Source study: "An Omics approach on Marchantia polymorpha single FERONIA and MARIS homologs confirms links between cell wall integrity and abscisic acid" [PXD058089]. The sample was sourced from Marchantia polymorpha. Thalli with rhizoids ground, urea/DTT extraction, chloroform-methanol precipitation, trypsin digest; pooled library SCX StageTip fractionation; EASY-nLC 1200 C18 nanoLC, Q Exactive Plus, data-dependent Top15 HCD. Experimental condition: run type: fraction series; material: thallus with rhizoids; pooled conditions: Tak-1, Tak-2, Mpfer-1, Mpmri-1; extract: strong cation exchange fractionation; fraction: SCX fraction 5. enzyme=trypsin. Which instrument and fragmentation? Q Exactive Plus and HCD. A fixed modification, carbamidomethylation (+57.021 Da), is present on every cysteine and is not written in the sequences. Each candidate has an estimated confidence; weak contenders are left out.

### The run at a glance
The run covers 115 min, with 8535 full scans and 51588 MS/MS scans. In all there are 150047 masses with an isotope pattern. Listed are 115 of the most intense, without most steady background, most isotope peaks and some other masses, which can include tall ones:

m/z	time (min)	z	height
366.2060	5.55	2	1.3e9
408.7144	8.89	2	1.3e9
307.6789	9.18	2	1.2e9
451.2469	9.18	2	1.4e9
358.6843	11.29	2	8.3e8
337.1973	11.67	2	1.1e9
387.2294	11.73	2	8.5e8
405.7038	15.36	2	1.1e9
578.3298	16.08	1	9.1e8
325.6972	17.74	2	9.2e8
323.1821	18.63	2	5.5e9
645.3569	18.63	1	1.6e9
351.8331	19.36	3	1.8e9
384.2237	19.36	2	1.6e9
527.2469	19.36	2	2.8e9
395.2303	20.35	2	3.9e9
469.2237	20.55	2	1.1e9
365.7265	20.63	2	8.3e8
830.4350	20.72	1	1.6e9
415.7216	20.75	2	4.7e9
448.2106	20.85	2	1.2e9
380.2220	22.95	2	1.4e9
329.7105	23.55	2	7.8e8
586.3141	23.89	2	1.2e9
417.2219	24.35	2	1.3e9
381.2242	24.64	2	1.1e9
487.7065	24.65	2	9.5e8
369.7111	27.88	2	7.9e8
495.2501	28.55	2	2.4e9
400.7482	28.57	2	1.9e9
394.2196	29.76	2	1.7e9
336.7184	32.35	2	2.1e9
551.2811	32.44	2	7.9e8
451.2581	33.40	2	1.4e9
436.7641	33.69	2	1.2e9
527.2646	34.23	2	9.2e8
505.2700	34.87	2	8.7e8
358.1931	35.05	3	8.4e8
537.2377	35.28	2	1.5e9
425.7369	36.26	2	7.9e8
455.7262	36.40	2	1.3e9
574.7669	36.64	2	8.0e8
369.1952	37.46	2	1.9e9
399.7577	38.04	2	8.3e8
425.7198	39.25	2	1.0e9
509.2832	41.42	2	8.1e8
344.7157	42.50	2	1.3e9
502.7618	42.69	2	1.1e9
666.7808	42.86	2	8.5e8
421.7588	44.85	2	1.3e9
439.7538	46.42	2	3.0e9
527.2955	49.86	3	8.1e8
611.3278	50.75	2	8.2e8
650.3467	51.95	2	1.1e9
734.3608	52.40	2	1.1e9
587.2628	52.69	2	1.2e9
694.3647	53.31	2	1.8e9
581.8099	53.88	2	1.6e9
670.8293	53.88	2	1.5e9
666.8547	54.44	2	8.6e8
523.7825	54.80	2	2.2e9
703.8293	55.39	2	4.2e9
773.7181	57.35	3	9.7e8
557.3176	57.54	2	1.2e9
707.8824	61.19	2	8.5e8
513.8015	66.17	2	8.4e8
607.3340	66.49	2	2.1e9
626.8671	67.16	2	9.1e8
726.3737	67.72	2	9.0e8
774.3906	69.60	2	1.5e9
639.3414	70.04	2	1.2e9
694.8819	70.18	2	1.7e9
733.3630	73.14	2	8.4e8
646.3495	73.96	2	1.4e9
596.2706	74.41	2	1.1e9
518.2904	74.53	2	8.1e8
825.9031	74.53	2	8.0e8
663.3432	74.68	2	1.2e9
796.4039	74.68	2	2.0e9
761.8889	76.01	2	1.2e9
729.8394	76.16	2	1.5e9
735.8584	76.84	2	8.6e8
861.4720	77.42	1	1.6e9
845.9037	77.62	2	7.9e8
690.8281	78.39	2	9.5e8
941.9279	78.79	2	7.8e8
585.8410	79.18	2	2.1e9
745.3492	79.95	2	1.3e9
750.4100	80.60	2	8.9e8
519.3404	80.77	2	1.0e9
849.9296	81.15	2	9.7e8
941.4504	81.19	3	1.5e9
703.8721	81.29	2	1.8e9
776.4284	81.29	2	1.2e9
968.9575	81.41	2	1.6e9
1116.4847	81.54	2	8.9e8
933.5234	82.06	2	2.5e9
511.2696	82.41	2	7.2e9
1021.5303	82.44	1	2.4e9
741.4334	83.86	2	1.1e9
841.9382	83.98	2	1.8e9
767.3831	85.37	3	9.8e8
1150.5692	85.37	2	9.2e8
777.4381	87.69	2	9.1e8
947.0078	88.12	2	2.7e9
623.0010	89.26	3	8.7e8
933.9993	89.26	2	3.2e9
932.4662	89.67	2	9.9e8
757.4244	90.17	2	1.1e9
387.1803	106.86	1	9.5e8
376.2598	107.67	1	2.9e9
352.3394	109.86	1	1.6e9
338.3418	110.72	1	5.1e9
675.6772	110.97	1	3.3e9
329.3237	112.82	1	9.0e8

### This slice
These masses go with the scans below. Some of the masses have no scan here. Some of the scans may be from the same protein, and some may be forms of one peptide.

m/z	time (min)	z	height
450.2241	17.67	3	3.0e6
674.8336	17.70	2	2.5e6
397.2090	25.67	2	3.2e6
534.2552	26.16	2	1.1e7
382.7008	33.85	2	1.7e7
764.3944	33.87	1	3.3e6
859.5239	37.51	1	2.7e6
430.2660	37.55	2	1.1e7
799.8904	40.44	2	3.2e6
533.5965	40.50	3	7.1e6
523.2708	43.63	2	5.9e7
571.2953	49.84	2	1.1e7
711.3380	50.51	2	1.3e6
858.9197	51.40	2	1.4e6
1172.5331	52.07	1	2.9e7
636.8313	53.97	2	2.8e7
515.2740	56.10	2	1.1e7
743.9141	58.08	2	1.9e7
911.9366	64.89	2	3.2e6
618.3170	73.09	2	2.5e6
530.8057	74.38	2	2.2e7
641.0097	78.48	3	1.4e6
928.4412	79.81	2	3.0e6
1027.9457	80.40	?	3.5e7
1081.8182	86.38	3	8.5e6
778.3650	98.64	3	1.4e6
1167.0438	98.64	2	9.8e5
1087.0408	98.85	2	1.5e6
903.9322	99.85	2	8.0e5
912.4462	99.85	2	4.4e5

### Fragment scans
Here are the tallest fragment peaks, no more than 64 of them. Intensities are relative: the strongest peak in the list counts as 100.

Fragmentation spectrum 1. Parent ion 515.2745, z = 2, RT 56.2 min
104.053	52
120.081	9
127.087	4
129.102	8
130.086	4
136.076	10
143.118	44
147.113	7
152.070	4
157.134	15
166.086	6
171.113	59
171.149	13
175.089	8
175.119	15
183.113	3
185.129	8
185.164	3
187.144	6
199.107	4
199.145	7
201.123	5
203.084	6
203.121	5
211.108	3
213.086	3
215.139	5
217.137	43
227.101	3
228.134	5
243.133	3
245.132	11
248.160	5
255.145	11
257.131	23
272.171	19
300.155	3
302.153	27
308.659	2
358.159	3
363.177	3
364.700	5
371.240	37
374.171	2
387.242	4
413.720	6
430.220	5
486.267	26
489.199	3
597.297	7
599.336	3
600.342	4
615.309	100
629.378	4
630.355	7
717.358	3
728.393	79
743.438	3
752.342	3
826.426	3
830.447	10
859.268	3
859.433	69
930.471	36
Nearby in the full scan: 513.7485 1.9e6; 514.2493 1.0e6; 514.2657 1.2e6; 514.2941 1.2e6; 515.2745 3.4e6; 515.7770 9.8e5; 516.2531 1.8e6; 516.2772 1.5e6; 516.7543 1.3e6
Possible peptides:
1. VAMIEDVPR (confidence 99%)
From: Importin N-terminal domain-containing protein (Mp_7g03970, A0AAF6BVX9)
Peak assignments: 104.053: imm(M) | 143.118: a2 | 171.113: b2 | 175.089: internal AM-CO | 175.119: y1 | 203.084: internal AM | 215.139: internal IE-CO | 217.137: internal MI-CO | 243.133: internal IE | 245.132: internal MI | 255.145: y2-NH3 | 272.171: y2 | 302.153: b3 | 358.159: internal IED | 364.700: y6 2+ | 371.240: y3 | 374.171: internal MIE | 430.220: y7 2+ | 486.267: y4 | 489.199: internal MIED | 597.297: y5-H2O | 615.309: y5 | 728.393: y6 | 859.433: y7 | 930.471: y8

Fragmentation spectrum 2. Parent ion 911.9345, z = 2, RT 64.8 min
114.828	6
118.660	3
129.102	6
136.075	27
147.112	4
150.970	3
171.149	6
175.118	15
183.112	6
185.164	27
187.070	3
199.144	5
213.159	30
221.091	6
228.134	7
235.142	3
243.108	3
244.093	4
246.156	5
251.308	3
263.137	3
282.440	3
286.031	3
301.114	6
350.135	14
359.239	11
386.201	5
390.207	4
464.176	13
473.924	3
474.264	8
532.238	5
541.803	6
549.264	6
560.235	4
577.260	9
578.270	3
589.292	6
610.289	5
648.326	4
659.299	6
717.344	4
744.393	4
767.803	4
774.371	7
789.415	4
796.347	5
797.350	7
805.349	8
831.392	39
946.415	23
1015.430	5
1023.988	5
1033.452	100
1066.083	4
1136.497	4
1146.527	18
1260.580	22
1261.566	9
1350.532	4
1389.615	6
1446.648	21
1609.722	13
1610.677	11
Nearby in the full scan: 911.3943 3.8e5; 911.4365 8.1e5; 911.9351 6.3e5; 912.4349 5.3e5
Possible peptides:
1. LVYGENISDGGQDDLAR with an M+1 precursor (confidence 99%)
From: AAA+ ATPase domain-containing protein (AXG93_2016s1270, A0A176VWR6)
Peak assignments: 136.075: imm(Y) | 175.118: y1 | 185.164: a2 | 187.070: internal GE | 213.159: b2 | 221.091: internal YG | 228.134: internal NI | 235.142: internal VY-CO | 243.108: internal GGQ | 244.093: internal EN | 246.156: y2 | 263.137: internal VY | 301.114: internal GEN | 350.135: internal YGE | 359.239: y3 | 464.176: internal YGEN | 474.264: y4 | 589.292: y5 | 659.299: b6-NH3 | 717.344: y6 | 774.371: y7 | 789.415: b7 | 796.347: y15-H2O 2+ | 805.349: y15 2+ | 831.392: y8 | 946.415: y9 | 1015.430: y10-H2O | 1033.452: y10 | 1146.527: y11 | 1260.580: y12 | 1389.615: y13 | 1446.648: y14 | 1609.722: y15

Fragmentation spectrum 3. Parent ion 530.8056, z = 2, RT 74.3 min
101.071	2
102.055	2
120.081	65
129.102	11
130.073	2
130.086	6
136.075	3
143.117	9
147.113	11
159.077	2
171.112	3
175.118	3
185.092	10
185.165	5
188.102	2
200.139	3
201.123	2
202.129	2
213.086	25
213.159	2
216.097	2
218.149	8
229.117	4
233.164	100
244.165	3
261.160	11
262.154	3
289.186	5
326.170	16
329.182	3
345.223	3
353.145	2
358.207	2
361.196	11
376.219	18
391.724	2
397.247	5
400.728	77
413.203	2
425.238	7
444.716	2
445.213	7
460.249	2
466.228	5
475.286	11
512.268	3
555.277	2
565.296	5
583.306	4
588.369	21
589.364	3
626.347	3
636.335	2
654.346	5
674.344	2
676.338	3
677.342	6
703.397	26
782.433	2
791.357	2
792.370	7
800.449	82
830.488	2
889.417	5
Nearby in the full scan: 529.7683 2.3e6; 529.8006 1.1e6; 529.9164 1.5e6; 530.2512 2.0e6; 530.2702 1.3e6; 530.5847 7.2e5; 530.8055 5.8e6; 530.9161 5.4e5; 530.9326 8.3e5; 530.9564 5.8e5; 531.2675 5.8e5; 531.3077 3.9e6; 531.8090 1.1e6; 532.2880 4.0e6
Possible peptides:
1. FIPDLVSAAK (confidence 99%)
From: Importin N-terminal domain-containing protein (Mp_7g03970, A0AAF6BVX9)
Peak assignments: 120.081: imm(F) | 129.102: y1-H2O | 130.086: y1-NH3 | 147.113: y1 | 159.077: internal SA | 185.092: internal PD-CO | 185.165: internal LV-CO | 200.139: y2-H2O | 201.123: y2-NH3 | 213.086: internal PD | 213.159: internal LV | 218.149: y2 | 229.117: internal DL | 233.164: a2 | 261.160: b2 | 289.186: y3 | 326.170: internal IPD | 329.182: internal VSAA | 358.207: y4-H2O | 376.219: y4 | 391.724: y8-H2O 2+ | 400.728: y8 2+ | 425.238: internal PDLV | 475.286: y5 | 512.268: internal PDLVS | 583.306: internal PDLVSA | 588.369: y6 | 703.397: y7 | 782.433: y8-H2O | 800.449: y8

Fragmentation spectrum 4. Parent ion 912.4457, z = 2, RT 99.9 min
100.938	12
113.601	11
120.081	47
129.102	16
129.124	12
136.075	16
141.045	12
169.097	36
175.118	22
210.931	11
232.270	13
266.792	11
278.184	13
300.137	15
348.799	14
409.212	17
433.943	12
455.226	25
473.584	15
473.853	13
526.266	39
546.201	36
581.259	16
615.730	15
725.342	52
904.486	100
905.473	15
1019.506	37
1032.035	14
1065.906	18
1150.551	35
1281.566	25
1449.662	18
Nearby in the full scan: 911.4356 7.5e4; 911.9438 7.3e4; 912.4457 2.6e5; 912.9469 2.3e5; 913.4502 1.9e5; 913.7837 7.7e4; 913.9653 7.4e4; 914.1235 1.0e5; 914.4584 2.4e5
Possible peptides:
1. QFVPAMMDPILGDYAR (confidence 90%)
From: Importin N-terminal domain-containing protein (Mp_7g03970, A0AAF6BVX9)
Peak assignments: 120.081: imm(F) | 136.075: imm(Y) | 169.097: internal PA | 175.118: y1 | 300.137: internal PAM | 409.212: y3 | 455.226: b4-NH3 | 526.266: b5-NH3 | 546.201: internal PAMMD | 581.259: y5 | 725.342: y13 2+ | 904.486: y8 | 1019.506: y9 | 1150.551: y10 | 1281.566: y11 | 1449.662: y13

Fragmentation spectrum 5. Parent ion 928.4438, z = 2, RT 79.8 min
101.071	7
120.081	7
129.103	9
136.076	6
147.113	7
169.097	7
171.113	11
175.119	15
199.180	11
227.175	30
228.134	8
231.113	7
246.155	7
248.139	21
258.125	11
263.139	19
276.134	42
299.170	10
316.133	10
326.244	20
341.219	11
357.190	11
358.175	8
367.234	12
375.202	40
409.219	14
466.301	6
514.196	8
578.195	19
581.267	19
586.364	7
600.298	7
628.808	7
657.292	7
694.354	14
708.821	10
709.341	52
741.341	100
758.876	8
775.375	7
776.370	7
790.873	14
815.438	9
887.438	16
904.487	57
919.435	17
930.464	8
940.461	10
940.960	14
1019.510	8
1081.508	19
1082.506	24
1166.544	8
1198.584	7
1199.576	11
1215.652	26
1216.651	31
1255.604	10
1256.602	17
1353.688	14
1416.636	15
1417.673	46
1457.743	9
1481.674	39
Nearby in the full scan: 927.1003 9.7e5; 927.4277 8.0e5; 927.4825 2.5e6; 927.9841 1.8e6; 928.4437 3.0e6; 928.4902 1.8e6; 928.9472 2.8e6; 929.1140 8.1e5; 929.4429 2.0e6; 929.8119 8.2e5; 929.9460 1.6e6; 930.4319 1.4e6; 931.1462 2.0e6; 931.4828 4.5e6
Against scan 4, this peptide measures about 32.00 Da heavier. Recurring here: that scan's y1, y3, y5, y8 and y9. Shifted by that mass, divided by the ion's charge: scan 4's y13 to 1481.674, y13 2+ to 741.341.
Possible peptides:
1. QFVPAM[+15.9949]M[+15.9949]DPILGDYAR (confidence 99%)
From: Importin N-terminal domain-containing protein (Mp_7g03970, A0AAF6BVX9)
Peak assignments: 101.071: a1 | 120.081: imm(F) | 136.076: imm(Y) | 169.097: internal PA | 171.113: internal LG | 175.119: y1 | 199.180: internal IL-CO | 227.175: internal IL | 246.155: y2 | 248.139: a2 | 258.125: b2-H2O | 276.134: b2 | 316.133: internal PAM[+15.9949] | 357.190: b3-H2O | 358.175: b3-NH3 | 375.202: b3 | 409.219: y3 | 578.195: internal PAM[+15.9949]M[+15.9949]D | 581.267: y5 | 657.292: y11 2+ | 694.354: y6 | 709.341: y13-CH4SO 2+ | 741.341: y13 2+ | 758.876: y14-CH4SO 2+ | 790.873: y14 2+ | 904.487: y8 | 919.435: precursor-H2O 2+ | 1019.510: y9 | 1166.544: y10 | 1417.673: y13-CH4SO | 1481.674: y13

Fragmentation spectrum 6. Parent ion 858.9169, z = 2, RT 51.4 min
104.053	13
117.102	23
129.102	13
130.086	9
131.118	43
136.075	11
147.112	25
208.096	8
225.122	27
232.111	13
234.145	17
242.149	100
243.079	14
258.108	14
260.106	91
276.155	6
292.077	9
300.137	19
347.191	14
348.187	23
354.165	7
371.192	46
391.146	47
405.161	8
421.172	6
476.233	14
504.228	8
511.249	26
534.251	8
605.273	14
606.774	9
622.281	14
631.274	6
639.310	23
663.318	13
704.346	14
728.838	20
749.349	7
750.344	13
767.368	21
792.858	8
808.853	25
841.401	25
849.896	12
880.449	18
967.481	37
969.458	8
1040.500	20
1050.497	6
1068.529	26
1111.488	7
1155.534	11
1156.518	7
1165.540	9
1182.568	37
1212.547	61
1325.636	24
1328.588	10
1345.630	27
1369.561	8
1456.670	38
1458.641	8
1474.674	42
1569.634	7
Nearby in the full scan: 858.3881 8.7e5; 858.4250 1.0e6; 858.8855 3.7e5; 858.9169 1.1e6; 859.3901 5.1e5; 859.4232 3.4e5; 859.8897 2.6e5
Possible peptides:
1. LQEYNTSLQQYNSK with an M+1 precursor (confidence 99%)
From: Kinesin-like protein (AXG93_4697s1400, A0A176VQ26)
Peak assignments: 129.102: y1-H2O | 130.086: y1-NH3 | 136.075: imm(Y) | 147.112: y1 | 225.122: b2-NH3 | 234.145: y2 | 242.149: b2 | 258.108: internal QE | 348.187: y3 | 354.165: b3-NH3 | 371.192: b3 | 421.172: internal QEY | 511.249: y4 | 534.251: b4 | 622.281: y5-NH3 | 631.274: b5-NH3 | 639.310: y5 | 728.838: y12-H2O 2+ | 749.349: b6 | 750.344: y6-NH3 | 767.368: y6 | 792.858: y13-H2O 2+ | 849.896: precursor-NH3 2+ | 880.449: y7 | 967.481: y8 | 1068.529: y9 | 1165.540: y10-NH3 | 1182.568: y10 | 1345.630: y11 | 1456.670: y12-H2O | 1474.674: y12

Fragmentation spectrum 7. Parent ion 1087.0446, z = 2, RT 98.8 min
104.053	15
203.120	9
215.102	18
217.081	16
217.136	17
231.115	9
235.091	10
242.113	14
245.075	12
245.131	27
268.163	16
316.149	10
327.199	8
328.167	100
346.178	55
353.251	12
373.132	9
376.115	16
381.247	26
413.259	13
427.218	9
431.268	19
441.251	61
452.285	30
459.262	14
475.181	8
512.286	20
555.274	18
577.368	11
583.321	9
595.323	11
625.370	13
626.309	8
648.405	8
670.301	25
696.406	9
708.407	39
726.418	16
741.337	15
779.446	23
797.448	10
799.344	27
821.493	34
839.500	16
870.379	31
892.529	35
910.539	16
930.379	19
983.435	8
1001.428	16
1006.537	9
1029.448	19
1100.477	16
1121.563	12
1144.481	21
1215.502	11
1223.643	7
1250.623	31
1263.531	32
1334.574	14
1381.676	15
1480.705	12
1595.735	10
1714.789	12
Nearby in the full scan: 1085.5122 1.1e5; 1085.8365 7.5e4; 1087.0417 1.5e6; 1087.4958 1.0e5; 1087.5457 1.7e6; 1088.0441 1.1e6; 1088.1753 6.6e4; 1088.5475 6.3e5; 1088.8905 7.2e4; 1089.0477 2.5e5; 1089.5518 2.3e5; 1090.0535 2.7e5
Possible peptides:
1. MLTIPGLIAPSELQDEMVDT (confidence 90%)
From: Importin N-terminal domain-containing protein (Mp_7g03970, A0AAF6BVX9)
Peak assignments: 104.053: imm(M) | 203.120: internal MV-CO | 215.102: internal VD | 217.081: y2-H2O | 217.136: a2 | 231.115: internal MV | 235.091: y2 | 245.075: internal DE | 245.131: b2 | 268.163: internal IPG | 316.149: y3-H2O | 328.167: b3-H2O | 346.178: b3 | 373.132: internal QDE | 376.115: internal DEM | 381.247: internal IPGL | 427.218: internal PSEL | 431.268: a4 | 441.251: b4-H2O | 452.285: internal PGLIA | 459.262: b4 | 475.181: internal DEMV | 555.274: internal PSELQ | 595.323: b6-H2O | 670.301: internal PSELQD | 708.407: b7-H2O | 726.418: b7 | 821.493: b8-H2O | 839.500: b8 | 892.529: b9-H2O | 910.539: b9 | 1263.531: y11 | 1334.574: y12

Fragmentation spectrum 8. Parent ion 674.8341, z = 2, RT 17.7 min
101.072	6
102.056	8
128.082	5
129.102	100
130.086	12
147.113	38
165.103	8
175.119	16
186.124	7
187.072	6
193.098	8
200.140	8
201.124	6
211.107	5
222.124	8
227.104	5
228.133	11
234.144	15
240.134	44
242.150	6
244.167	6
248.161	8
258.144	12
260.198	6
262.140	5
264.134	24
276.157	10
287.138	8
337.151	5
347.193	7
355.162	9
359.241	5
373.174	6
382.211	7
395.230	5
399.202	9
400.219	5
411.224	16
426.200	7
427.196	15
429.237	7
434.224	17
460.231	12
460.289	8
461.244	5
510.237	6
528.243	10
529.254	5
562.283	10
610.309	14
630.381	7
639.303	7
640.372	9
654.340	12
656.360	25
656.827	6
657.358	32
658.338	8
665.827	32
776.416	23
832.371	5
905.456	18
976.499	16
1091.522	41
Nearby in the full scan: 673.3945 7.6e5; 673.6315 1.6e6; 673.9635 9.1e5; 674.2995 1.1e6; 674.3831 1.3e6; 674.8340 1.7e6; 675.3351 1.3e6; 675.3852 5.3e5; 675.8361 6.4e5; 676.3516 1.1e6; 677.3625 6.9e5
Possible peptides:
1. EKDAETLQSAEK (confidence 99%)
From: Kinesin-like protein (AXG93_4697s1400, A0A176VQ26)
Peak assignments: 101.072: imm(Q) | 102.056: a1 | 129.102: y1-H2O | 130.086: y1-NH3 | 147.113: y1 | 187.072: internal DA | 240.134: b2-H2O | 242.150: internal LQ | 258.144: b2 | 276.157: y2 | 287.138: internal QSA | 347.193: y3 | 355.162: b3-H2O | 373.174: b3 | 400.219: internal LQSA | 426.200: b4-H2O | 434.224: y4 | 562.283: y5 | 610.309: y11 2+ | 657.358: y6-H2O | 658.338: y6-NH3 | 665.827: precursor-H2O 2+ | 776.416: y7 | 905.456: y8 | 976.499: y9 | 1091.522: y10

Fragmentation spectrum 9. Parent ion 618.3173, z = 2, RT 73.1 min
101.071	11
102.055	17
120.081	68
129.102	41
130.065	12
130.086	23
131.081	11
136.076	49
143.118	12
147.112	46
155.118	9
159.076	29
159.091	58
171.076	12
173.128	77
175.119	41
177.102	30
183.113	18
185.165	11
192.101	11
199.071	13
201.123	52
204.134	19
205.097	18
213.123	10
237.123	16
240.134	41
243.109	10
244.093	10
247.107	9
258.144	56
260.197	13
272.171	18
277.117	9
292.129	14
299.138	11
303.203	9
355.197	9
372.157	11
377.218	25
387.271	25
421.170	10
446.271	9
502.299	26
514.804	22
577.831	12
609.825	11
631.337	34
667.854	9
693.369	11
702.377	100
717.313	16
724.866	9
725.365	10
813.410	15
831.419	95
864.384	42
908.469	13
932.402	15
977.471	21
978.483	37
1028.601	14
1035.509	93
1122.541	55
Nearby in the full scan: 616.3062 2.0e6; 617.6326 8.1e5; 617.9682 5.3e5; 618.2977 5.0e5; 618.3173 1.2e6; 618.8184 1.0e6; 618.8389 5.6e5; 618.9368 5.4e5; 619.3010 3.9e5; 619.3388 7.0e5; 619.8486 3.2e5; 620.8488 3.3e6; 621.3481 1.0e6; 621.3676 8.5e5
Possible peptides:
1. LSGFEAEDIVR (confidence 99%)
From: AAA+ ATPase domain-containing protein (AXG93_2016s1270, A0A176VWR6)
Peak assignments: 102.055: imm(E) | 120.081: imm(F) | 173.128: a2 | 175.119: y1 | 177.102: internal GF-CO | 183.113: b2-H2O | 201.123: b2 | 205.097: internal GF | 240.134: b3-H2O | 258.144: b3 | 277.117: internal FE | 292.129: internal SGF | 387.271: y3 | 421.170: internal SGFE | 502.299: y4 | 631.337: y5 | 702.377: y6 | 813.410: y7-H2O | 831.419: y7 | 978.483: y8 | 1035.509: y9 | 1122.541: y10

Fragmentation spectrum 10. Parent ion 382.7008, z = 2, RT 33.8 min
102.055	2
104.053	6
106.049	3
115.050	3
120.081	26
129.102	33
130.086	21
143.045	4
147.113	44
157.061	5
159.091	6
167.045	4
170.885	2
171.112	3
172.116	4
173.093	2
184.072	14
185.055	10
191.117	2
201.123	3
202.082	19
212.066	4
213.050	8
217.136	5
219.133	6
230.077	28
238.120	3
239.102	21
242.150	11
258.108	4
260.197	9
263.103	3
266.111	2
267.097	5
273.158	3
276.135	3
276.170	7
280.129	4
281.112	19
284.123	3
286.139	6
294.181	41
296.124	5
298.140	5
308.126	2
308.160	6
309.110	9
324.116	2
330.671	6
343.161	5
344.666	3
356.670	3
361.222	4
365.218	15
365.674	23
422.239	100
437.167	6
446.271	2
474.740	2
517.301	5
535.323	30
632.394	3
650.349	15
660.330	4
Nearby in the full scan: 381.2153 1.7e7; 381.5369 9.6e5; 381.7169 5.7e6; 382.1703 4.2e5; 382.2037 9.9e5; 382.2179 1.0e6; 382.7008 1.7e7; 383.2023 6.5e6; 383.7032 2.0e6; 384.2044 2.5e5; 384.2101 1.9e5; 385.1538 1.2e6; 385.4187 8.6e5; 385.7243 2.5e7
Possible peptides:
1. NDLGAFK (confidence 99%)
From: Importin N-terminal domain-containing protein (Mp_7g03970, A0AAF6BVX9)
Peak assignments: 120.081: imm(F) | 129.102: y1-H2O | 130.086: y1-NH3 | 147.113: y1 | 171.112: internal LG | 202.082: a2 | 212.066: b2-H2O | 213.050: b2-NH3 | 230.077: b2 | 242.150: internal LGA | 276.135: internal GAF | 276.170: y2-H2O | 286.139: internal DLG | 294.181: y2 | 343.161: b3 | 365.218: y3 | 422.239: y4 | 535.323: y5 | 650.349: y6

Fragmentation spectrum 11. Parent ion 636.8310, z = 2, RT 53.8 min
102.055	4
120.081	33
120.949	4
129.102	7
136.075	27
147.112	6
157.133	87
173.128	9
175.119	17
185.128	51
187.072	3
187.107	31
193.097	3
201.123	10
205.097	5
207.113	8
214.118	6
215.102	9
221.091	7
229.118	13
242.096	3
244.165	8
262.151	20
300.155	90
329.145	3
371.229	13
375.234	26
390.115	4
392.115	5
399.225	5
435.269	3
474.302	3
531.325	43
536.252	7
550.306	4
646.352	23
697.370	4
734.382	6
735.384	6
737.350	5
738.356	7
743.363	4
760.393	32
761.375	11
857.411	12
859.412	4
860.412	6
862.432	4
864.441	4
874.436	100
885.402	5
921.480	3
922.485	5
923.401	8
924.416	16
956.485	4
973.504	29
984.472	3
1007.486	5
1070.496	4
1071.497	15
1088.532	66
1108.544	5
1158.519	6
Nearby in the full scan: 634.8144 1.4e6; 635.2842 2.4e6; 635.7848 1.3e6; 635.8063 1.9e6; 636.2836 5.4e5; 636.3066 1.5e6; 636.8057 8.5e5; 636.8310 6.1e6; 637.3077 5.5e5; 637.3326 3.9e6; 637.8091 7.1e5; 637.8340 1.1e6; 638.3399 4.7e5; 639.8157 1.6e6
Possible peptides:
1. ALDVNNDGVLSR (confidence 99%)
From: EF-hand domain-containing protein (AXG93_1027s1020, A0A176W318)
Peak assignments: 157.133: a2 | 173.128: internal LS-CO | 175.119: y1 | 185.128: b2 | 187.107: internal DV-CO | 201.123: internal LS | 214.118: internal VN | 215.102: internal DV | 229.118: internal LD | 262.151: y2 | 300.155: b3 | 329.145: internal DVN | 371.229: a4 | 375.234: y3 | 399.225: b4 | 474.302: y4 | 531.325: y5 | 536.252: y10-NH3 2+ | 646.352: y6 | 743.363: y7-NH3 | 760.393: y7 | 857.411: y8-NH3 | 874.436: y8 | 956.485: y9-NH3 | 973.504: y9 | 1071.497: y10-NH3 | 1088.532: y10

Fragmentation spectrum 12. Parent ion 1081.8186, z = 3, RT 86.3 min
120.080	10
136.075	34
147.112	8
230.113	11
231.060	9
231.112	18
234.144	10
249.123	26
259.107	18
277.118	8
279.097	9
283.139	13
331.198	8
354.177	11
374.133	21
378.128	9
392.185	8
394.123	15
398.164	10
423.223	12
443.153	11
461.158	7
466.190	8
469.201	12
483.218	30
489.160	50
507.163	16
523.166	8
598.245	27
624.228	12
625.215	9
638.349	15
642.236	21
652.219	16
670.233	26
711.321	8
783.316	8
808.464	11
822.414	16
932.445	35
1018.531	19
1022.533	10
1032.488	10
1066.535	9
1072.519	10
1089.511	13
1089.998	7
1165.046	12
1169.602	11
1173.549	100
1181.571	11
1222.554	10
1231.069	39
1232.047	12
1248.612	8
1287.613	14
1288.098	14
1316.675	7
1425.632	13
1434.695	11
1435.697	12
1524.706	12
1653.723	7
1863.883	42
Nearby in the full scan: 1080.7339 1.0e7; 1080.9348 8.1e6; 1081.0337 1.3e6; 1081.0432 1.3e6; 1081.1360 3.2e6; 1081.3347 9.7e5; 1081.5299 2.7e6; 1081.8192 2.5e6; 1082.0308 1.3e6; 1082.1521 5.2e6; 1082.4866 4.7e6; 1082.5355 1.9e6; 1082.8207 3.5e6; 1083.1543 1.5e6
Possible peptides:
1. EFDDYIDPANAEPLEVEDDEEGISKFEK (confidence 99%)
From: UDP-N-acetylmuramoyl-L-alanyl-D-glutamate--2,6-diaminopimelate ligase MurE homolog, chloroplastic (AXG93_2752s2290, A0A176VV95)
Peak assignments: 120.080: imm(F) | 136.075: imm(Y) | 147.112: y1 | 231.060: internal DD | 249.123: a2 | 259.107: b2-H2O | 277.118: b2 | 279.097: internal DY | 283.139: internal PAN | 354.177: internal PANA | 374.133: b3-H2O | 378.128: internal FDD | 394.123: internal DDY | 398.164: internal DPAN | 423.223: y3 | 483.218: internal PANAE | 489.160: b4-H2O | 507.163: b4 | 638.349: y5 | 642.236: a5 | 652.219: b5-H2O | 670.233: b5 | 783.316: b6 | 808.464: y7 | 932.445: y16 2+ | 1032.488: y18 2+ | 1066.535: y9 | 1089.511: y19 2+ | 1165.046: y21-NH3 2+ | 1173.549: y21 2+ | 1181.571: y10 | 1222.554: y22-NH3 2+ | 1231.069: y22 2+ | 1287.613: y23 2+ | 1425.632: y12 | 1524.706: y13 | 1653.723: y14 | 1863.883: y16

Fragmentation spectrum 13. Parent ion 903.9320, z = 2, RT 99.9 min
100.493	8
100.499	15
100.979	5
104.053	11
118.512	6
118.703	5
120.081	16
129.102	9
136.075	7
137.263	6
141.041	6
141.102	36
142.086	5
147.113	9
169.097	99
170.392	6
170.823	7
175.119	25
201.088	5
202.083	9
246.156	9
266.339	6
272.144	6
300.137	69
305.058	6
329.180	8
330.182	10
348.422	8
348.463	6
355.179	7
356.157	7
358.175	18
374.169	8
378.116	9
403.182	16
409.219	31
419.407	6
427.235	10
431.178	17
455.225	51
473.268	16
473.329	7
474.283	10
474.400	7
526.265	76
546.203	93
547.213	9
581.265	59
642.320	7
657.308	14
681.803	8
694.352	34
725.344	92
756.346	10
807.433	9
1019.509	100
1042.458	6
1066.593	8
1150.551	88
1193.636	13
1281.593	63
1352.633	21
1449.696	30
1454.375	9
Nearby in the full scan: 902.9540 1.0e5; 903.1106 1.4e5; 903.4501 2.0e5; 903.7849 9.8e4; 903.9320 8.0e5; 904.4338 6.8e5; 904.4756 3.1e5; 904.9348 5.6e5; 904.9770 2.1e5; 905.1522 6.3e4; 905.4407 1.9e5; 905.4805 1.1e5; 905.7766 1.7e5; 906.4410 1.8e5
Against scan 4, this peptide measures about 17.03 Da lighter. Shared peaks include scan 4's y1, y3, y5, y9, y10, y11 and y13 2+.
Possible peptides:
1. [-17.0265]-QFVPAMMDPILGDYAR (confidence 99%)
From: Importin N-terminal domain-containing protein (Mp_7g03970, A0AAF6BVX9)
Peak assignments: 104.053: imm(M) | 120.081: imm(F) | 136.075: imm(Y) | 141.102: internal PA-CO | 169.097: internal PA | 175.119: y1 | 246.156: y2 | 300.137: internal PAM | 330.182: a3 | 358.175: b3 | 378.116: internal MMD | 409.219: y3 | 427.235: a4 | 431.178: internal PAMM | 455.225: b4 | 526.265: b5 | 546.203: internal PAMMD | 581.265: y5 | 657.308: b6 | 694.352: y6 | 725.344: y13 2+ | 807.433: y7 | 1019.509: y9 | 1150.551: y10 | 1281.593: y11 | 1352.633: y12 | 1449.696: y13

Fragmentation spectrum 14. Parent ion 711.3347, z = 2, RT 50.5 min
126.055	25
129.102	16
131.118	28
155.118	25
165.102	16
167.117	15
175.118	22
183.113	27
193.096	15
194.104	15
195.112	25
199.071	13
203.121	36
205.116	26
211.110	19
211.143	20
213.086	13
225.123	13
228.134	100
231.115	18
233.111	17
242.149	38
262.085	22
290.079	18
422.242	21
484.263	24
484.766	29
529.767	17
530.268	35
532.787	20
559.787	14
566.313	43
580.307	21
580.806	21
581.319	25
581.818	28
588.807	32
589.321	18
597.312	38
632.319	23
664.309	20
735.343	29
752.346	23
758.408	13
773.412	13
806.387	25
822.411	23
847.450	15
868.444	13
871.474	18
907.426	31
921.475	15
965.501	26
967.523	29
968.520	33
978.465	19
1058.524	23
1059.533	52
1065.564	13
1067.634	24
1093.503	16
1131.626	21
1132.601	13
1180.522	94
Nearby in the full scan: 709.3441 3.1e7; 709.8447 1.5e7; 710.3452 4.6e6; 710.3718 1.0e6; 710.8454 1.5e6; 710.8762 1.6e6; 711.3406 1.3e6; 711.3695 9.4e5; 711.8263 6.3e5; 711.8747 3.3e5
Possible peptides:
1. LQSDATAAAEAMSR (confidence 90%)
From: Kinesin-like protein (AXG93_4697s1400, A0A176VQ26)
Peak assignments: 175.118: y1 | 225.123: b2-NH3 | 242.149: b2 | 664.309: y6 | 735.343: y7 | 806.387: y8 | 907.426: y9 | 978.465: y10 | 1180.522: y12

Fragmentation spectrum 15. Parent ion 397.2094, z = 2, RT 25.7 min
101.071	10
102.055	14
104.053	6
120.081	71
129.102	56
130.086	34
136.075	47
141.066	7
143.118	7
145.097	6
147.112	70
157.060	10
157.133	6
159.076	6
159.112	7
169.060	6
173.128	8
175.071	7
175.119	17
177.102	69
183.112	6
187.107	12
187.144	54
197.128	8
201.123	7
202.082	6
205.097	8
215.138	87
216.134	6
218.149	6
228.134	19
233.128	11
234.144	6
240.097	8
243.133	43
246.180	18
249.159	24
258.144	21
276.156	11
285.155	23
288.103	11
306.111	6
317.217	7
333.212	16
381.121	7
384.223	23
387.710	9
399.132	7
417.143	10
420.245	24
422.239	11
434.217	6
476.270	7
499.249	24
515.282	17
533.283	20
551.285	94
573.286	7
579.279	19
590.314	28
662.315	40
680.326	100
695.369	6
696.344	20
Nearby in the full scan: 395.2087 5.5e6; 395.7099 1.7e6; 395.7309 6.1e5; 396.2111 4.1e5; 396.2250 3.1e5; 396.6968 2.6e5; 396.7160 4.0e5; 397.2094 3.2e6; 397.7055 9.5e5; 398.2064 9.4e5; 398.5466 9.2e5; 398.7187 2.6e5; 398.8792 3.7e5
Possible peptides:
1. IEMSSVK (confidence 98%)
From: AAA+ ATPase domain-containing protein (AXG93_2016s1270, A0A176VWR6)
Peak assignments: 102.055: imm(E) | 104.053: imm(M) | 129.102: y1-H2O | 130.086: y1-NH3 | 147.112: y1 | 157.060: internal SS-H2O | 159.112: internal SV-CO | 175.071: internal SS | 187.107: internal SV | 215.138: a2 | 243.133: b2 | 246.180: y2 | 288.103: internal MSS-H2O | 306.111: internal MSS | 333.212: y3 | 420.245: y4 | 551.285: y5 | 662.315: y6-H2O | 680.326: y6

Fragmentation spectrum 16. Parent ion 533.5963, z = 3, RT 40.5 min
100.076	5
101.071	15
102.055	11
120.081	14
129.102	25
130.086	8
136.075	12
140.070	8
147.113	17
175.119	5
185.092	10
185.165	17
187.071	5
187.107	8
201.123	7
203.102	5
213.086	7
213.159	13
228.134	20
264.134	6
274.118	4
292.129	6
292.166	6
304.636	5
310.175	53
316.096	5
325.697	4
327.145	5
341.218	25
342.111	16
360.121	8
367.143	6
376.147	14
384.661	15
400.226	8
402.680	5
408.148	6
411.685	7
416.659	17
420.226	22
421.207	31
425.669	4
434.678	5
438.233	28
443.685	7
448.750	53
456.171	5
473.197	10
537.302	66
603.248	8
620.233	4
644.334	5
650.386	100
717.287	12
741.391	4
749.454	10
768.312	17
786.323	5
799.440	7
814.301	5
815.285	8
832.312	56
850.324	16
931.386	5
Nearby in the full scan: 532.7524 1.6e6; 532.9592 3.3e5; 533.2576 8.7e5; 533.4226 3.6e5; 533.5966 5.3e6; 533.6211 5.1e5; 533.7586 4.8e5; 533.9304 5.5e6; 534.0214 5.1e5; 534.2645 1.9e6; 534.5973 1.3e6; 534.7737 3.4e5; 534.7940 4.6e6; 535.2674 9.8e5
Possible peptides:
1. ETM[+15.9949]KDNDVLVQYK (confidence 99%)
From: Importin N-terminal domain-containing protein (Mp_7g03970, A0AAF6BVX9)
Peak assignments: 101.071: imm(Q) | 102.055: a1 | 129.102: y1-H2O | 130.086: y1-NH3 | 136.075: imm(Y) | 147.113: y1 | 185.165: internal VL-CO | 203.102: a2 | 213.086: b2-H2O | 213.159: internal VL | 228.134: internal VQ | 264.134: internal QY-CO | 292.129: internal QY | 292.166: y2-H2O | 310.175: y2 | 325.697: y5 2+ | 341.218: internal LVQ | 360.121: b3-H2O | 416.659: b7-H2O 2+ | 420.226: y3-H2O | 421.207: y3-NH3 | 425.669: b7 2+ | 438.233: y3 | 473.197: internal KDND | 537.302: y4 | 603.248: b5-H2O | 650.386: y5 | 717.287: b6-H2O | 749.454: y6 | 786.323: b7-CH4SO | 832.312: b7-H2O | 850.324: b7 | 931.386: b8-H2O

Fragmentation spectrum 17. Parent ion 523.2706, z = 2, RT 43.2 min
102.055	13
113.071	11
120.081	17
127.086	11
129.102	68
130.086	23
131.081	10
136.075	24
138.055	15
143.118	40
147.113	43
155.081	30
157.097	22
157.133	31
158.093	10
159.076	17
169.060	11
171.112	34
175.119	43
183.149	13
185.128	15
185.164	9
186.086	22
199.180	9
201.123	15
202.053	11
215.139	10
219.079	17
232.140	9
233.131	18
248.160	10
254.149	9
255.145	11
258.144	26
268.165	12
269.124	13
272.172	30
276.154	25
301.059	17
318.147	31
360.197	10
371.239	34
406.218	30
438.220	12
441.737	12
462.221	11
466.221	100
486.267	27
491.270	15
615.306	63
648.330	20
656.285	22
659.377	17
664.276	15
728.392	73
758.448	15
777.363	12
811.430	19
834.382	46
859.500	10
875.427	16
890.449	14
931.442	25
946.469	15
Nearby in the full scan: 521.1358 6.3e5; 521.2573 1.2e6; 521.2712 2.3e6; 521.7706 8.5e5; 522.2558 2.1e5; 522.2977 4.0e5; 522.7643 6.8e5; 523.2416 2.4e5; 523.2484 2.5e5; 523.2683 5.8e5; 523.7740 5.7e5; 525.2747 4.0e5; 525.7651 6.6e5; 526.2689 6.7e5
Compared with scan 1, this peptide measures about 15.99 Da heavier. Recurring here: scan 1's b2, y1, y2, y3, y4, y5 and y6. Shifted by that mass, divided by the ion's charge: that scan's b3 to 318.147, y7 to 875.427, y7 2+ to 438.220, y8 to 946.469.
Possible peptides:
1. VAM[+15.9949]IEDVPR (confidence 99%)
From: Importin N-terminal domain-containing protein (Mp_7g03970, A0AAF6BVX9)
Peak assignments: 102.055: imm(E) | 143.118: a2 | 158.093: y1-NH3 | 171.112: b2 | 175.119: y1 | 254.149: b3-CH4SO | 255.145: y2-NH3 | 272.172: y2 | 318.147: b3 | 371.239: y3 | 406.218: y7-CH4SO 2+ | 438.220: y7 2+ | 486.267: y4 | 491.270: precursor-CH4SO 2+ | 615.306: y5 | 728.392: y6 | 811.430: y7-CH4SO | 875.427: y7 | 946.469: y8

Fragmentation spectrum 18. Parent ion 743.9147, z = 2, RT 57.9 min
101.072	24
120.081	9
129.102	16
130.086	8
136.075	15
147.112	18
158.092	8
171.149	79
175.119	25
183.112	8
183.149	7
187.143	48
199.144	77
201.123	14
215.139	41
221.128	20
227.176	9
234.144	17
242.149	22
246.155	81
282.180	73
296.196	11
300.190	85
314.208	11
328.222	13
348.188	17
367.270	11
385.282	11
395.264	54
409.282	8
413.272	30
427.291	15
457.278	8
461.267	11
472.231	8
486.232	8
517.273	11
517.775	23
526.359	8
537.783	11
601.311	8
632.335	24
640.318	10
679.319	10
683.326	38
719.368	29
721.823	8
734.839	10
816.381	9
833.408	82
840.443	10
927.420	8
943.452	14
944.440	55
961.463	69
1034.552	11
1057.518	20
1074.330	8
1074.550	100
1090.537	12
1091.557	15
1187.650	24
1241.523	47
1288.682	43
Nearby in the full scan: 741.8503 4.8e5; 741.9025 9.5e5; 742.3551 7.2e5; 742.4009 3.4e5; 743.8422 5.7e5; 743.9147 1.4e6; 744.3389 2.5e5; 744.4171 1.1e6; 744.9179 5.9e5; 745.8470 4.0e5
Possible peptides:
1. VVTILQNSGNLNSK (confidence 99%)
From: Importin N-terminal domain-containing protein (Mp_7g03970, A0AAF6BVX9)
Peak assignments: 101.072: imm(Q) | 129.102: y1-H2O | 130.086: y1-NH3 | 147.112: y1 | 171.149: a2 | 183.112: internal VT-H2O | 187.143: internal TI-CO | 199.144: b2 | 201.123: internal VT | 215.139: internal TI | 227.176: internal IL | 234.144: y2 | 242.149: internal LQ | 282.180: b3-H2O | 296.196: internal VTI-H2O | 300.190: b3 | 314.208: internal VTI | 328.222: internal TIL | 348.188: y3 | 385.282: a4 | 395.264: b4-H2O | 413.272: b4 | 427.291: internal VTIL | 461.267: y4 | 472.231: y9-H2O 2+ | 526.359: b5 | 537.783: y10 2+ | 632.335: y6 | 719.368: y7 | 816.381: y8-NH3 | 833.408: y8 | 943.452: y9-H2O | 944.440: y9-NH3 | 961.463: y9 | 1057.518: y10-NH3 | 1074.550: y10 | 1288.682: y12

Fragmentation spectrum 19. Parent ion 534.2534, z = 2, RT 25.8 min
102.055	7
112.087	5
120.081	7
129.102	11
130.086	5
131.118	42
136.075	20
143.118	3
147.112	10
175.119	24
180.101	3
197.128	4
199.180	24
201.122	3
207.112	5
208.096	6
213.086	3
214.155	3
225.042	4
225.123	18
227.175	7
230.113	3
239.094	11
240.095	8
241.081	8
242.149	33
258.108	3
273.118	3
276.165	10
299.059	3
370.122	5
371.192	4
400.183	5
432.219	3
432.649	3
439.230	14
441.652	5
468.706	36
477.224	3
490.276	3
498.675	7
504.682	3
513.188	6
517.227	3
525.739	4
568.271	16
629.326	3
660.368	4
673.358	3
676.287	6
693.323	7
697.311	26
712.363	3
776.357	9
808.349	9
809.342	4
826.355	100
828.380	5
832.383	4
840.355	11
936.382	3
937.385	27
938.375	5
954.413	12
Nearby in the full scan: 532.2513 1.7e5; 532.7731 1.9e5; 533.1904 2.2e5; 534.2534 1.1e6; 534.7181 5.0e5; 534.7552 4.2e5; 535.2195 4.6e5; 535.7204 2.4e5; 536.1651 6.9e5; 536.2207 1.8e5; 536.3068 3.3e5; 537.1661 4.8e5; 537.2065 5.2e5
Possible peptides:
1. LQEEEYTR (confidence 99%)
From: UDP-N-acetylmuramoyl-L-alanyl-D-glutamate--2,6-diaminopimelate ligase MurE homolog, chloroplastic (AXG93_2752s2290, A0A176VV95)
Peak assignments: 102.055: imm(E) | 112.087: imm(R-NH3) | 136.075: imm(Y) | 175.119: y1 | 214.155: a2 | 225.123: b2-NH3 | 230.113: internal QE-CO | 240.095: internal QE-H2O | 242.149: b2 | 258.108: internal QE | 276.165: y2 | 371.192: b3 | 439.230: y3 | 468.706: y7-H2O 2+ | 525.739: precursor-NH3 2+ | 568.271: y4 | 697.311: y5 | 808.349: y6-H2O | 826.355: y6 | 937.385: y7-NH3 | 954.413: y7

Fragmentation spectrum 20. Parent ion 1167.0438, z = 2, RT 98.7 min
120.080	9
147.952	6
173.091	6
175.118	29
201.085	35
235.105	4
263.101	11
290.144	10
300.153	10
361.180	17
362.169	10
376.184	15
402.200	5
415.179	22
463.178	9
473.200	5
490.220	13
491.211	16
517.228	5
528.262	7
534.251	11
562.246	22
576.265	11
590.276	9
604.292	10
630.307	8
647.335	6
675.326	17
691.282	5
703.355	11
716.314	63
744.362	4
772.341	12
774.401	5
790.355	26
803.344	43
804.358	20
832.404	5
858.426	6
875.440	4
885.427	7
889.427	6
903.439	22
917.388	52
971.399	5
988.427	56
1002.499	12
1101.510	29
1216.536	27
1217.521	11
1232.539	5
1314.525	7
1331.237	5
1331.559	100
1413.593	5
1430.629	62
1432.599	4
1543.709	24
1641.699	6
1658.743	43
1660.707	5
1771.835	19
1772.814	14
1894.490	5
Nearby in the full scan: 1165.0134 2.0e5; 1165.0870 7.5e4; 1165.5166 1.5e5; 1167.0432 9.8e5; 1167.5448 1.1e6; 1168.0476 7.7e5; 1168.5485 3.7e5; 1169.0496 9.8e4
Possible peptides:
1. AEVDFLDLVDDLANSPEEADR (confidence 99%)
From: AAA+ ATPase domain-containing protein (AXG93_2016s1270, A0A176VWR6)
Peak assignments: 120.080: imm(F) | 173.091: a2 | 175.118: y1 | 201.085: b2 | 235.105: internal DF-CO | 263.101: internal DF | 290.144: y2 | 300.153: b3 | 361.180: y3 | 362.169: internal VDF | 376.184: internal DFL | 415.179: b4 | 473.200: y4-NH3 | 490.220: y4 | 491.211: internal EVDF | 534.251: a5 | 562.246: b5 | 647.335: a6 | 675.326: b6 | 716.314: y6 | 772.341: b7-H2O | 790.355: b7 | 803.344: y7 | 875.440: a8 | 885.427: b8-H2O | 903.439: b8 | 917.388: y8 | 971.399: y9-NH3 | 988.427: y9 | 1002.499: b9 | 1101.510: y10 | 1216.536: y11 | 1314.525: y12-NH3 | 1331.559: y12 | 1413.593: y13-NH3 | 1430.629: y13 | 1543.709: y14 | 1641.699: y15-NH3 | 1658.743: y15 | 1771.835: y16

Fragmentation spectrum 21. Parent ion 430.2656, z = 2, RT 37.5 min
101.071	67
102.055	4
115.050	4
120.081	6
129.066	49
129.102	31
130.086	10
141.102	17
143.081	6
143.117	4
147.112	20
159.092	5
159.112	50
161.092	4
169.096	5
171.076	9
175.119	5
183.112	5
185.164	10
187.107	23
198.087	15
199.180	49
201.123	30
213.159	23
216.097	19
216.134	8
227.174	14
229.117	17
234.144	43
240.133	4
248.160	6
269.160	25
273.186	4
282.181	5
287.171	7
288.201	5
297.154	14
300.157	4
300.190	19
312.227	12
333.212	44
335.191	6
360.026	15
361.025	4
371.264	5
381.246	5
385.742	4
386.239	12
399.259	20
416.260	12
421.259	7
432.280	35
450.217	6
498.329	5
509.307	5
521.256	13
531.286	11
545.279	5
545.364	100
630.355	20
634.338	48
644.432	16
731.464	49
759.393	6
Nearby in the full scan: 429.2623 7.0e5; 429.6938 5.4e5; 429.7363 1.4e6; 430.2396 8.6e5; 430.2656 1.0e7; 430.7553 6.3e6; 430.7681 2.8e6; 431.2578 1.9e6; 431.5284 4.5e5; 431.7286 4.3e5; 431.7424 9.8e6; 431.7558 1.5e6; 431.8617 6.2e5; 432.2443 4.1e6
Possible peptides:
1. GASVLVVSK (confidence 99%)
From: UDP-N-acetylmuramoyl-L-alanyl-D-glutamate--2,6-diaminopimelate ligase MurE homolog, chloroplastic (AXG93_2752s2290, A0A176VV95)
Peak assignments: 101.071: a2 | 129.066: b2 | 129.102: y1-H2O | 130.086: y1-NH3 | 147.112: y1 | 159.112: internal SV-CO | 169.096: internal SV-H2O | 185.164: internal VL-CO | 187.107: internal SV | 198.087: b3-H2O | 213.159: internal VL | 216.097: b3 | 216.134: y2-H2O | 234.144: y2 | 273.186: y5 2+ | 282.181: internal SVL-H2O | 297.154: b4-H2O | 300.190: internal SVL | 312.227: internal VLV | 333.212: y3 | 399.259: internal SVLV | 421.259: precursor-H2O 2+ | 432.280: y4 | 509.307: b6-H2O | 545.364: y5 | 644.432: y6 | 731.464: y7

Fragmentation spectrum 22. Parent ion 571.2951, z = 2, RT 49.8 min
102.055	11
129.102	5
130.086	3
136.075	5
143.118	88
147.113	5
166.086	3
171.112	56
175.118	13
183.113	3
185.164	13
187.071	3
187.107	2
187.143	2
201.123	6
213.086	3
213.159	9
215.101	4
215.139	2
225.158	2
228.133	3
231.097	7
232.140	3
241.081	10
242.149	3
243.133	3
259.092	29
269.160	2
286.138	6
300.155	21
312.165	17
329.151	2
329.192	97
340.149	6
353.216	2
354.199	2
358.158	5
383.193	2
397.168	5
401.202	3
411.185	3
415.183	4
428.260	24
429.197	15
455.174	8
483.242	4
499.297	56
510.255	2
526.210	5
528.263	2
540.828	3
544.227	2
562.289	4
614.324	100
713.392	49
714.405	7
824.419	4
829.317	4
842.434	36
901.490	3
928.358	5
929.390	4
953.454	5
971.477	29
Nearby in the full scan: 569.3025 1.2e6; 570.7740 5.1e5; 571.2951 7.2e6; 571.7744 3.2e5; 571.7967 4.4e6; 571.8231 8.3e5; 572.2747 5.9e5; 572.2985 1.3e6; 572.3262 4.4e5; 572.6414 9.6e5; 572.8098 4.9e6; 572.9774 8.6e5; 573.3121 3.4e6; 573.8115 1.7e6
Possible peptides:
1. GIEEVDAVPGR (confidence 99%)
From: UDP-N-acetylmuramoyl-L-alanyl-D-glutamate--2,6-diaminopimelate ligase MurE homolog, chloroplastic (AXG93_2752s2290, A0A176VV95)
Peak assignments: 102.055: imm(E) | 143.118: a2 | 171.112: b2 | 175.118: y1 | 187.071: internal DA | 187.107: internal VD-CO | 215.101: internal VD | 215.139: internal IE-CO | 231.097: internal EE-CO | 232.140: y2 | 241.081: internal EE-H2O | 243.133: internal IE | 259.092: internal EE | 286.138: internal VDA | 300.155: b3 | 312.165: y3-NH3 | 329.192: y3 | 340.149: internal EEV-H2O | 358.158: internal EEV | 383.193: internal DAVP | 401.202: a4 | 411.185: b4-H2O | 415.183: internal EVDA | 428.260: y4 | 429.197: b4 | 499.297: y5 | 510.255: b5-H2O | 528.263: b5 | 562.289: precursor-H2O 2+ | 614.324: y6 | 713.392: y7 | 824.419: y8-H2O | 842.434: y8 | 971.477: y9

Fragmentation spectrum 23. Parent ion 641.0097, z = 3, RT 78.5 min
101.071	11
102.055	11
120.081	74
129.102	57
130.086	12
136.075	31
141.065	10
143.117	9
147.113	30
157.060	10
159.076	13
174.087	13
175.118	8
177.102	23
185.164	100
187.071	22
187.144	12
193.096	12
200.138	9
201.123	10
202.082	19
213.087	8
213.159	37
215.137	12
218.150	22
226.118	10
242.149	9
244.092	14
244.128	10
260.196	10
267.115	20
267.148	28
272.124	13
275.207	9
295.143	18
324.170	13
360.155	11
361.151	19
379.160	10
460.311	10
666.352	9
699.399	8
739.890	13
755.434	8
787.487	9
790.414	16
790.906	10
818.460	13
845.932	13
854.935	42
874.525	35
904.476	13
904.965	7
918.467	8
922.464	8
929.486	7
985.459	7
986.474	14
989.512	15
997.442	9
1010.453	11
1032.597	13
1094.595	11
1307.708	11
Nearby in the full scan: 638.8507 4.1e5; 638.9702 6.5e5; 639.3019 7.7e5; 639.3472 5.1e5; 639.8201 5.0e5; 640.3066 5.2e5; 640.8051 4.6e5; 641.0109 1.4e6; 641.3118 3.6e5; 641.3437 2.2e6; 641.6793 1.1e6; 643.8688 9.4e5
Possible peptides:
1. LVETFVDKAEDTELIAK (confidence 99%)
From: Importin N-terminal domain-containing protein (Mp_7g03970, A0AAF6BVX9)
Peak assignments: 102.055: imm(E) | 120.081: imm(F) | 129.102: y1-H2O | 130.086: y1-NH3 | 147.113: y1 | 185.164: a2 | 200.138: y2-H2O | 201.123: y2-NH3 | 213.159: b2 | 218.150: y2 | 666.352: y12 2+ | 739.890: y13 2+ | 790.414: y14 2+ | 845.932: y15-H2O 2+ | 854.935: y15 2+ | 904.476: y16 2+ | 989.512: y9

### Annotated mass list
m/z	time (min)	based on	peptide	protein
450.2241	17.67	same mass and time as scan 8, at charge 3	EKDAETLQSAEK	Kinesin-like protein (A0A176VQ26)
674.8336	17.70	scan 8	EKDAETLQSAEK	Kinesin-like protein (A0A176VQ26)
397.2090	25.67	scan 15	IEMSSVK	AAA+ ATPase domain-containing protein (A0A176VWR6)
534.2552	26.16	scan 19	LQEEEYTR	UDP-N-acetylmuramoyl-L-alanyl-D-glutamate--2,6-diaminopimelate ligase MurE homolog, chloroplastic (A0A176VV95)
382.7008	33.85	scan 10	NDLGAFK	Importin N-terminal domain-containing protein (A0AAF6BVX9)
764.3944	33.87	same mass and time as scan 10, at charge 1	NDLGAFK	Importin N-terminal domain-containing protein (A0AAF6BVX9)
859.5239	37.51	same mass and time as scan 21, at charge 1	GASVLVVSK	UDP-N-acetylmuramoyl-L-alanyl-D-glutamate--2,6-diaminopimelate ligase MurE homolog, chloroplastic (A0A176VV95)
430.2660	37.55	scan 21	GASVLVVSK	UDP-N-acetylmuramoyl-L-alanyl-D-glutamate--2,6-diaminopimelate ligase MurE homolog, chloroplastic (A0A176VV95)
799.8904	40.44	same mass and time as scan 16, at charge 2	ETM[+15.9949]KDNDVLVQYK	Importin N-terminal domain-containing protein (A0AAF6BVX9)
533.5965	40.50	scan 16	ETM[+15.9949]KDNDVLVQYK	Importin N-terminal domain-containing protein (A0AAF6BVX9)
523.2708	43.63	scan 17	VAM[+15.9949]IEDVPR	Importin N-terminal domain-containing protein (A0AAF6BVX9)
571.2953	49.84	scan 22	GIEEVDAVPGR	UDP-N-acetylmuramoyl-L-alanyl-D-glutamate--2,6-diaminopimelate ligase MurE homolog, chloroplastic (A0A176VV95)
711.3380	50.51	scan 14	LQSDATAAAEAMSR	Kinesin-like protein (A0A176VQ26)
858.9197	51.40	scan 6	LQEYNTSLQQYNSK with an M+1 precursor	Kinesin-like protein (A0A176VQ26)
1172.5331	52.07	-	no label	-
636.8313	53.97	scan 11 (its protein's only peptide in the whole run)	ALDVNNDGVLSR	EF-hand domain-containing protein (A0A176W318) (rests on one peptide)
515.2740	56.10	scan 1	VAMIEDVPR	Importin N-terminal domain-containing protein (A0AAF6BVX9)
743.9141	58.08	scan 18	VVTILQNSGNLNSK	Importin N-terminal domain-containing protein (A0AAF6BVX9)
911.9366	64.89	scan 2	LVYGENISDGGQDDLAR with an M+1 precursor	AAA+ ATPase domain-containing protein (A0A176VWR6)
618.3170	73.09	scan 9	LSGFEAEDIVR	AAA+ ATPase domain-containing protein (A0A176VWR6)
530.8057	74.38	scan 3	FIPDLVSAAK	Importin N-terminal domain-containing protein (A0AAF6BVX9)
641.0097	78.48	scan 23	LVETFVDKAEDTELIAK	Importin N-terminal domain-containing protein (A0AAF6BVX9)
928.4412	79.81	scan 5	QFVPAM[+15.9949]M[+15.9949]DPILGDYAR	Importin N-terminal domain-containing protein (A0AAF6BVX9)
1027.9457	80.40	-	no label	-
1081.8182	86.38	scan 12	EFDDYIDPANAEPLEVEDDEEGISKFEK	UDP-N-acetylmuramoyl-L-alanyl-D-glutamate--2,6-diaminopimelate ligase MurE homolog, chloroplastic (A0A176VV95)
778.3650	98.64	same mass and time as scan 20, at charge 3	AEVDFLDLVDDLANSPEEADR	AAA+ ATPase domain-containing protein (A0A176VWR6)
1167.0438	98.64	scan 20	AEVDFLDLVDDLANSPEEADR	AAA+ ATPase domain-containing protein (A0A176VWR6)
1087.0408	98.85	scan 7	MLTIPGLIAPSELQDEMVDT	Importin N-terminal domain-containing protein (A0AAF6BVX9)
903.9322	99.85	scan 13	[-17.0265]-QFVPAMMDPILGDYAR	Importin N-terminal domain-containing protein (A0AAF6BVX9)
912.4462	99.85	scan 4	QFVPAMMDPILGDYAR	Importin N-terminal domain-containing protein (A0AAF6BVX9)

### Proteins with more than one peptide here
- Scans 1, 3, 4, 5, 7, 10, 13, 16, 17, 18 and 23: 8 peptides of Importin N-terminal domain-containing protein (Mp_7g03970, A0AAF6BVX9). These scans cover residues 53-66, 139-148, 445-457, 760-792, 815-823, 1013-1019 and 1056-1075 of its 1075 residues.
- Scans 2, 9, 15 and 20: 4 peptides of AAA+ ATPase domain-containing protein (AXG93_2016s1270, A0A176VWR6). These scans cover residues 308-328, 346-352, 915-931 and 1032-1042 of its 1090 residues.
- Scans 6, 8 and 14: 3 peptides of Kinesin-like protein (AXG93_4697s1400, A0A176VQ26). These scans cover residues 215-226 and 259-286 of its 868 residues.
- Scans 12, 19, 21 and 22: 4 peptides of UDP-N-acetylmuramoyl-L-alanyl-D-glutamate--2,6-diaminopimelate ligase MurE homolog, chloroplastic (AXG93_2752s2290, A0A176VV95). These scans cover residues 104-131, 142-149, 370-378 and 638-648 of its 898 residues.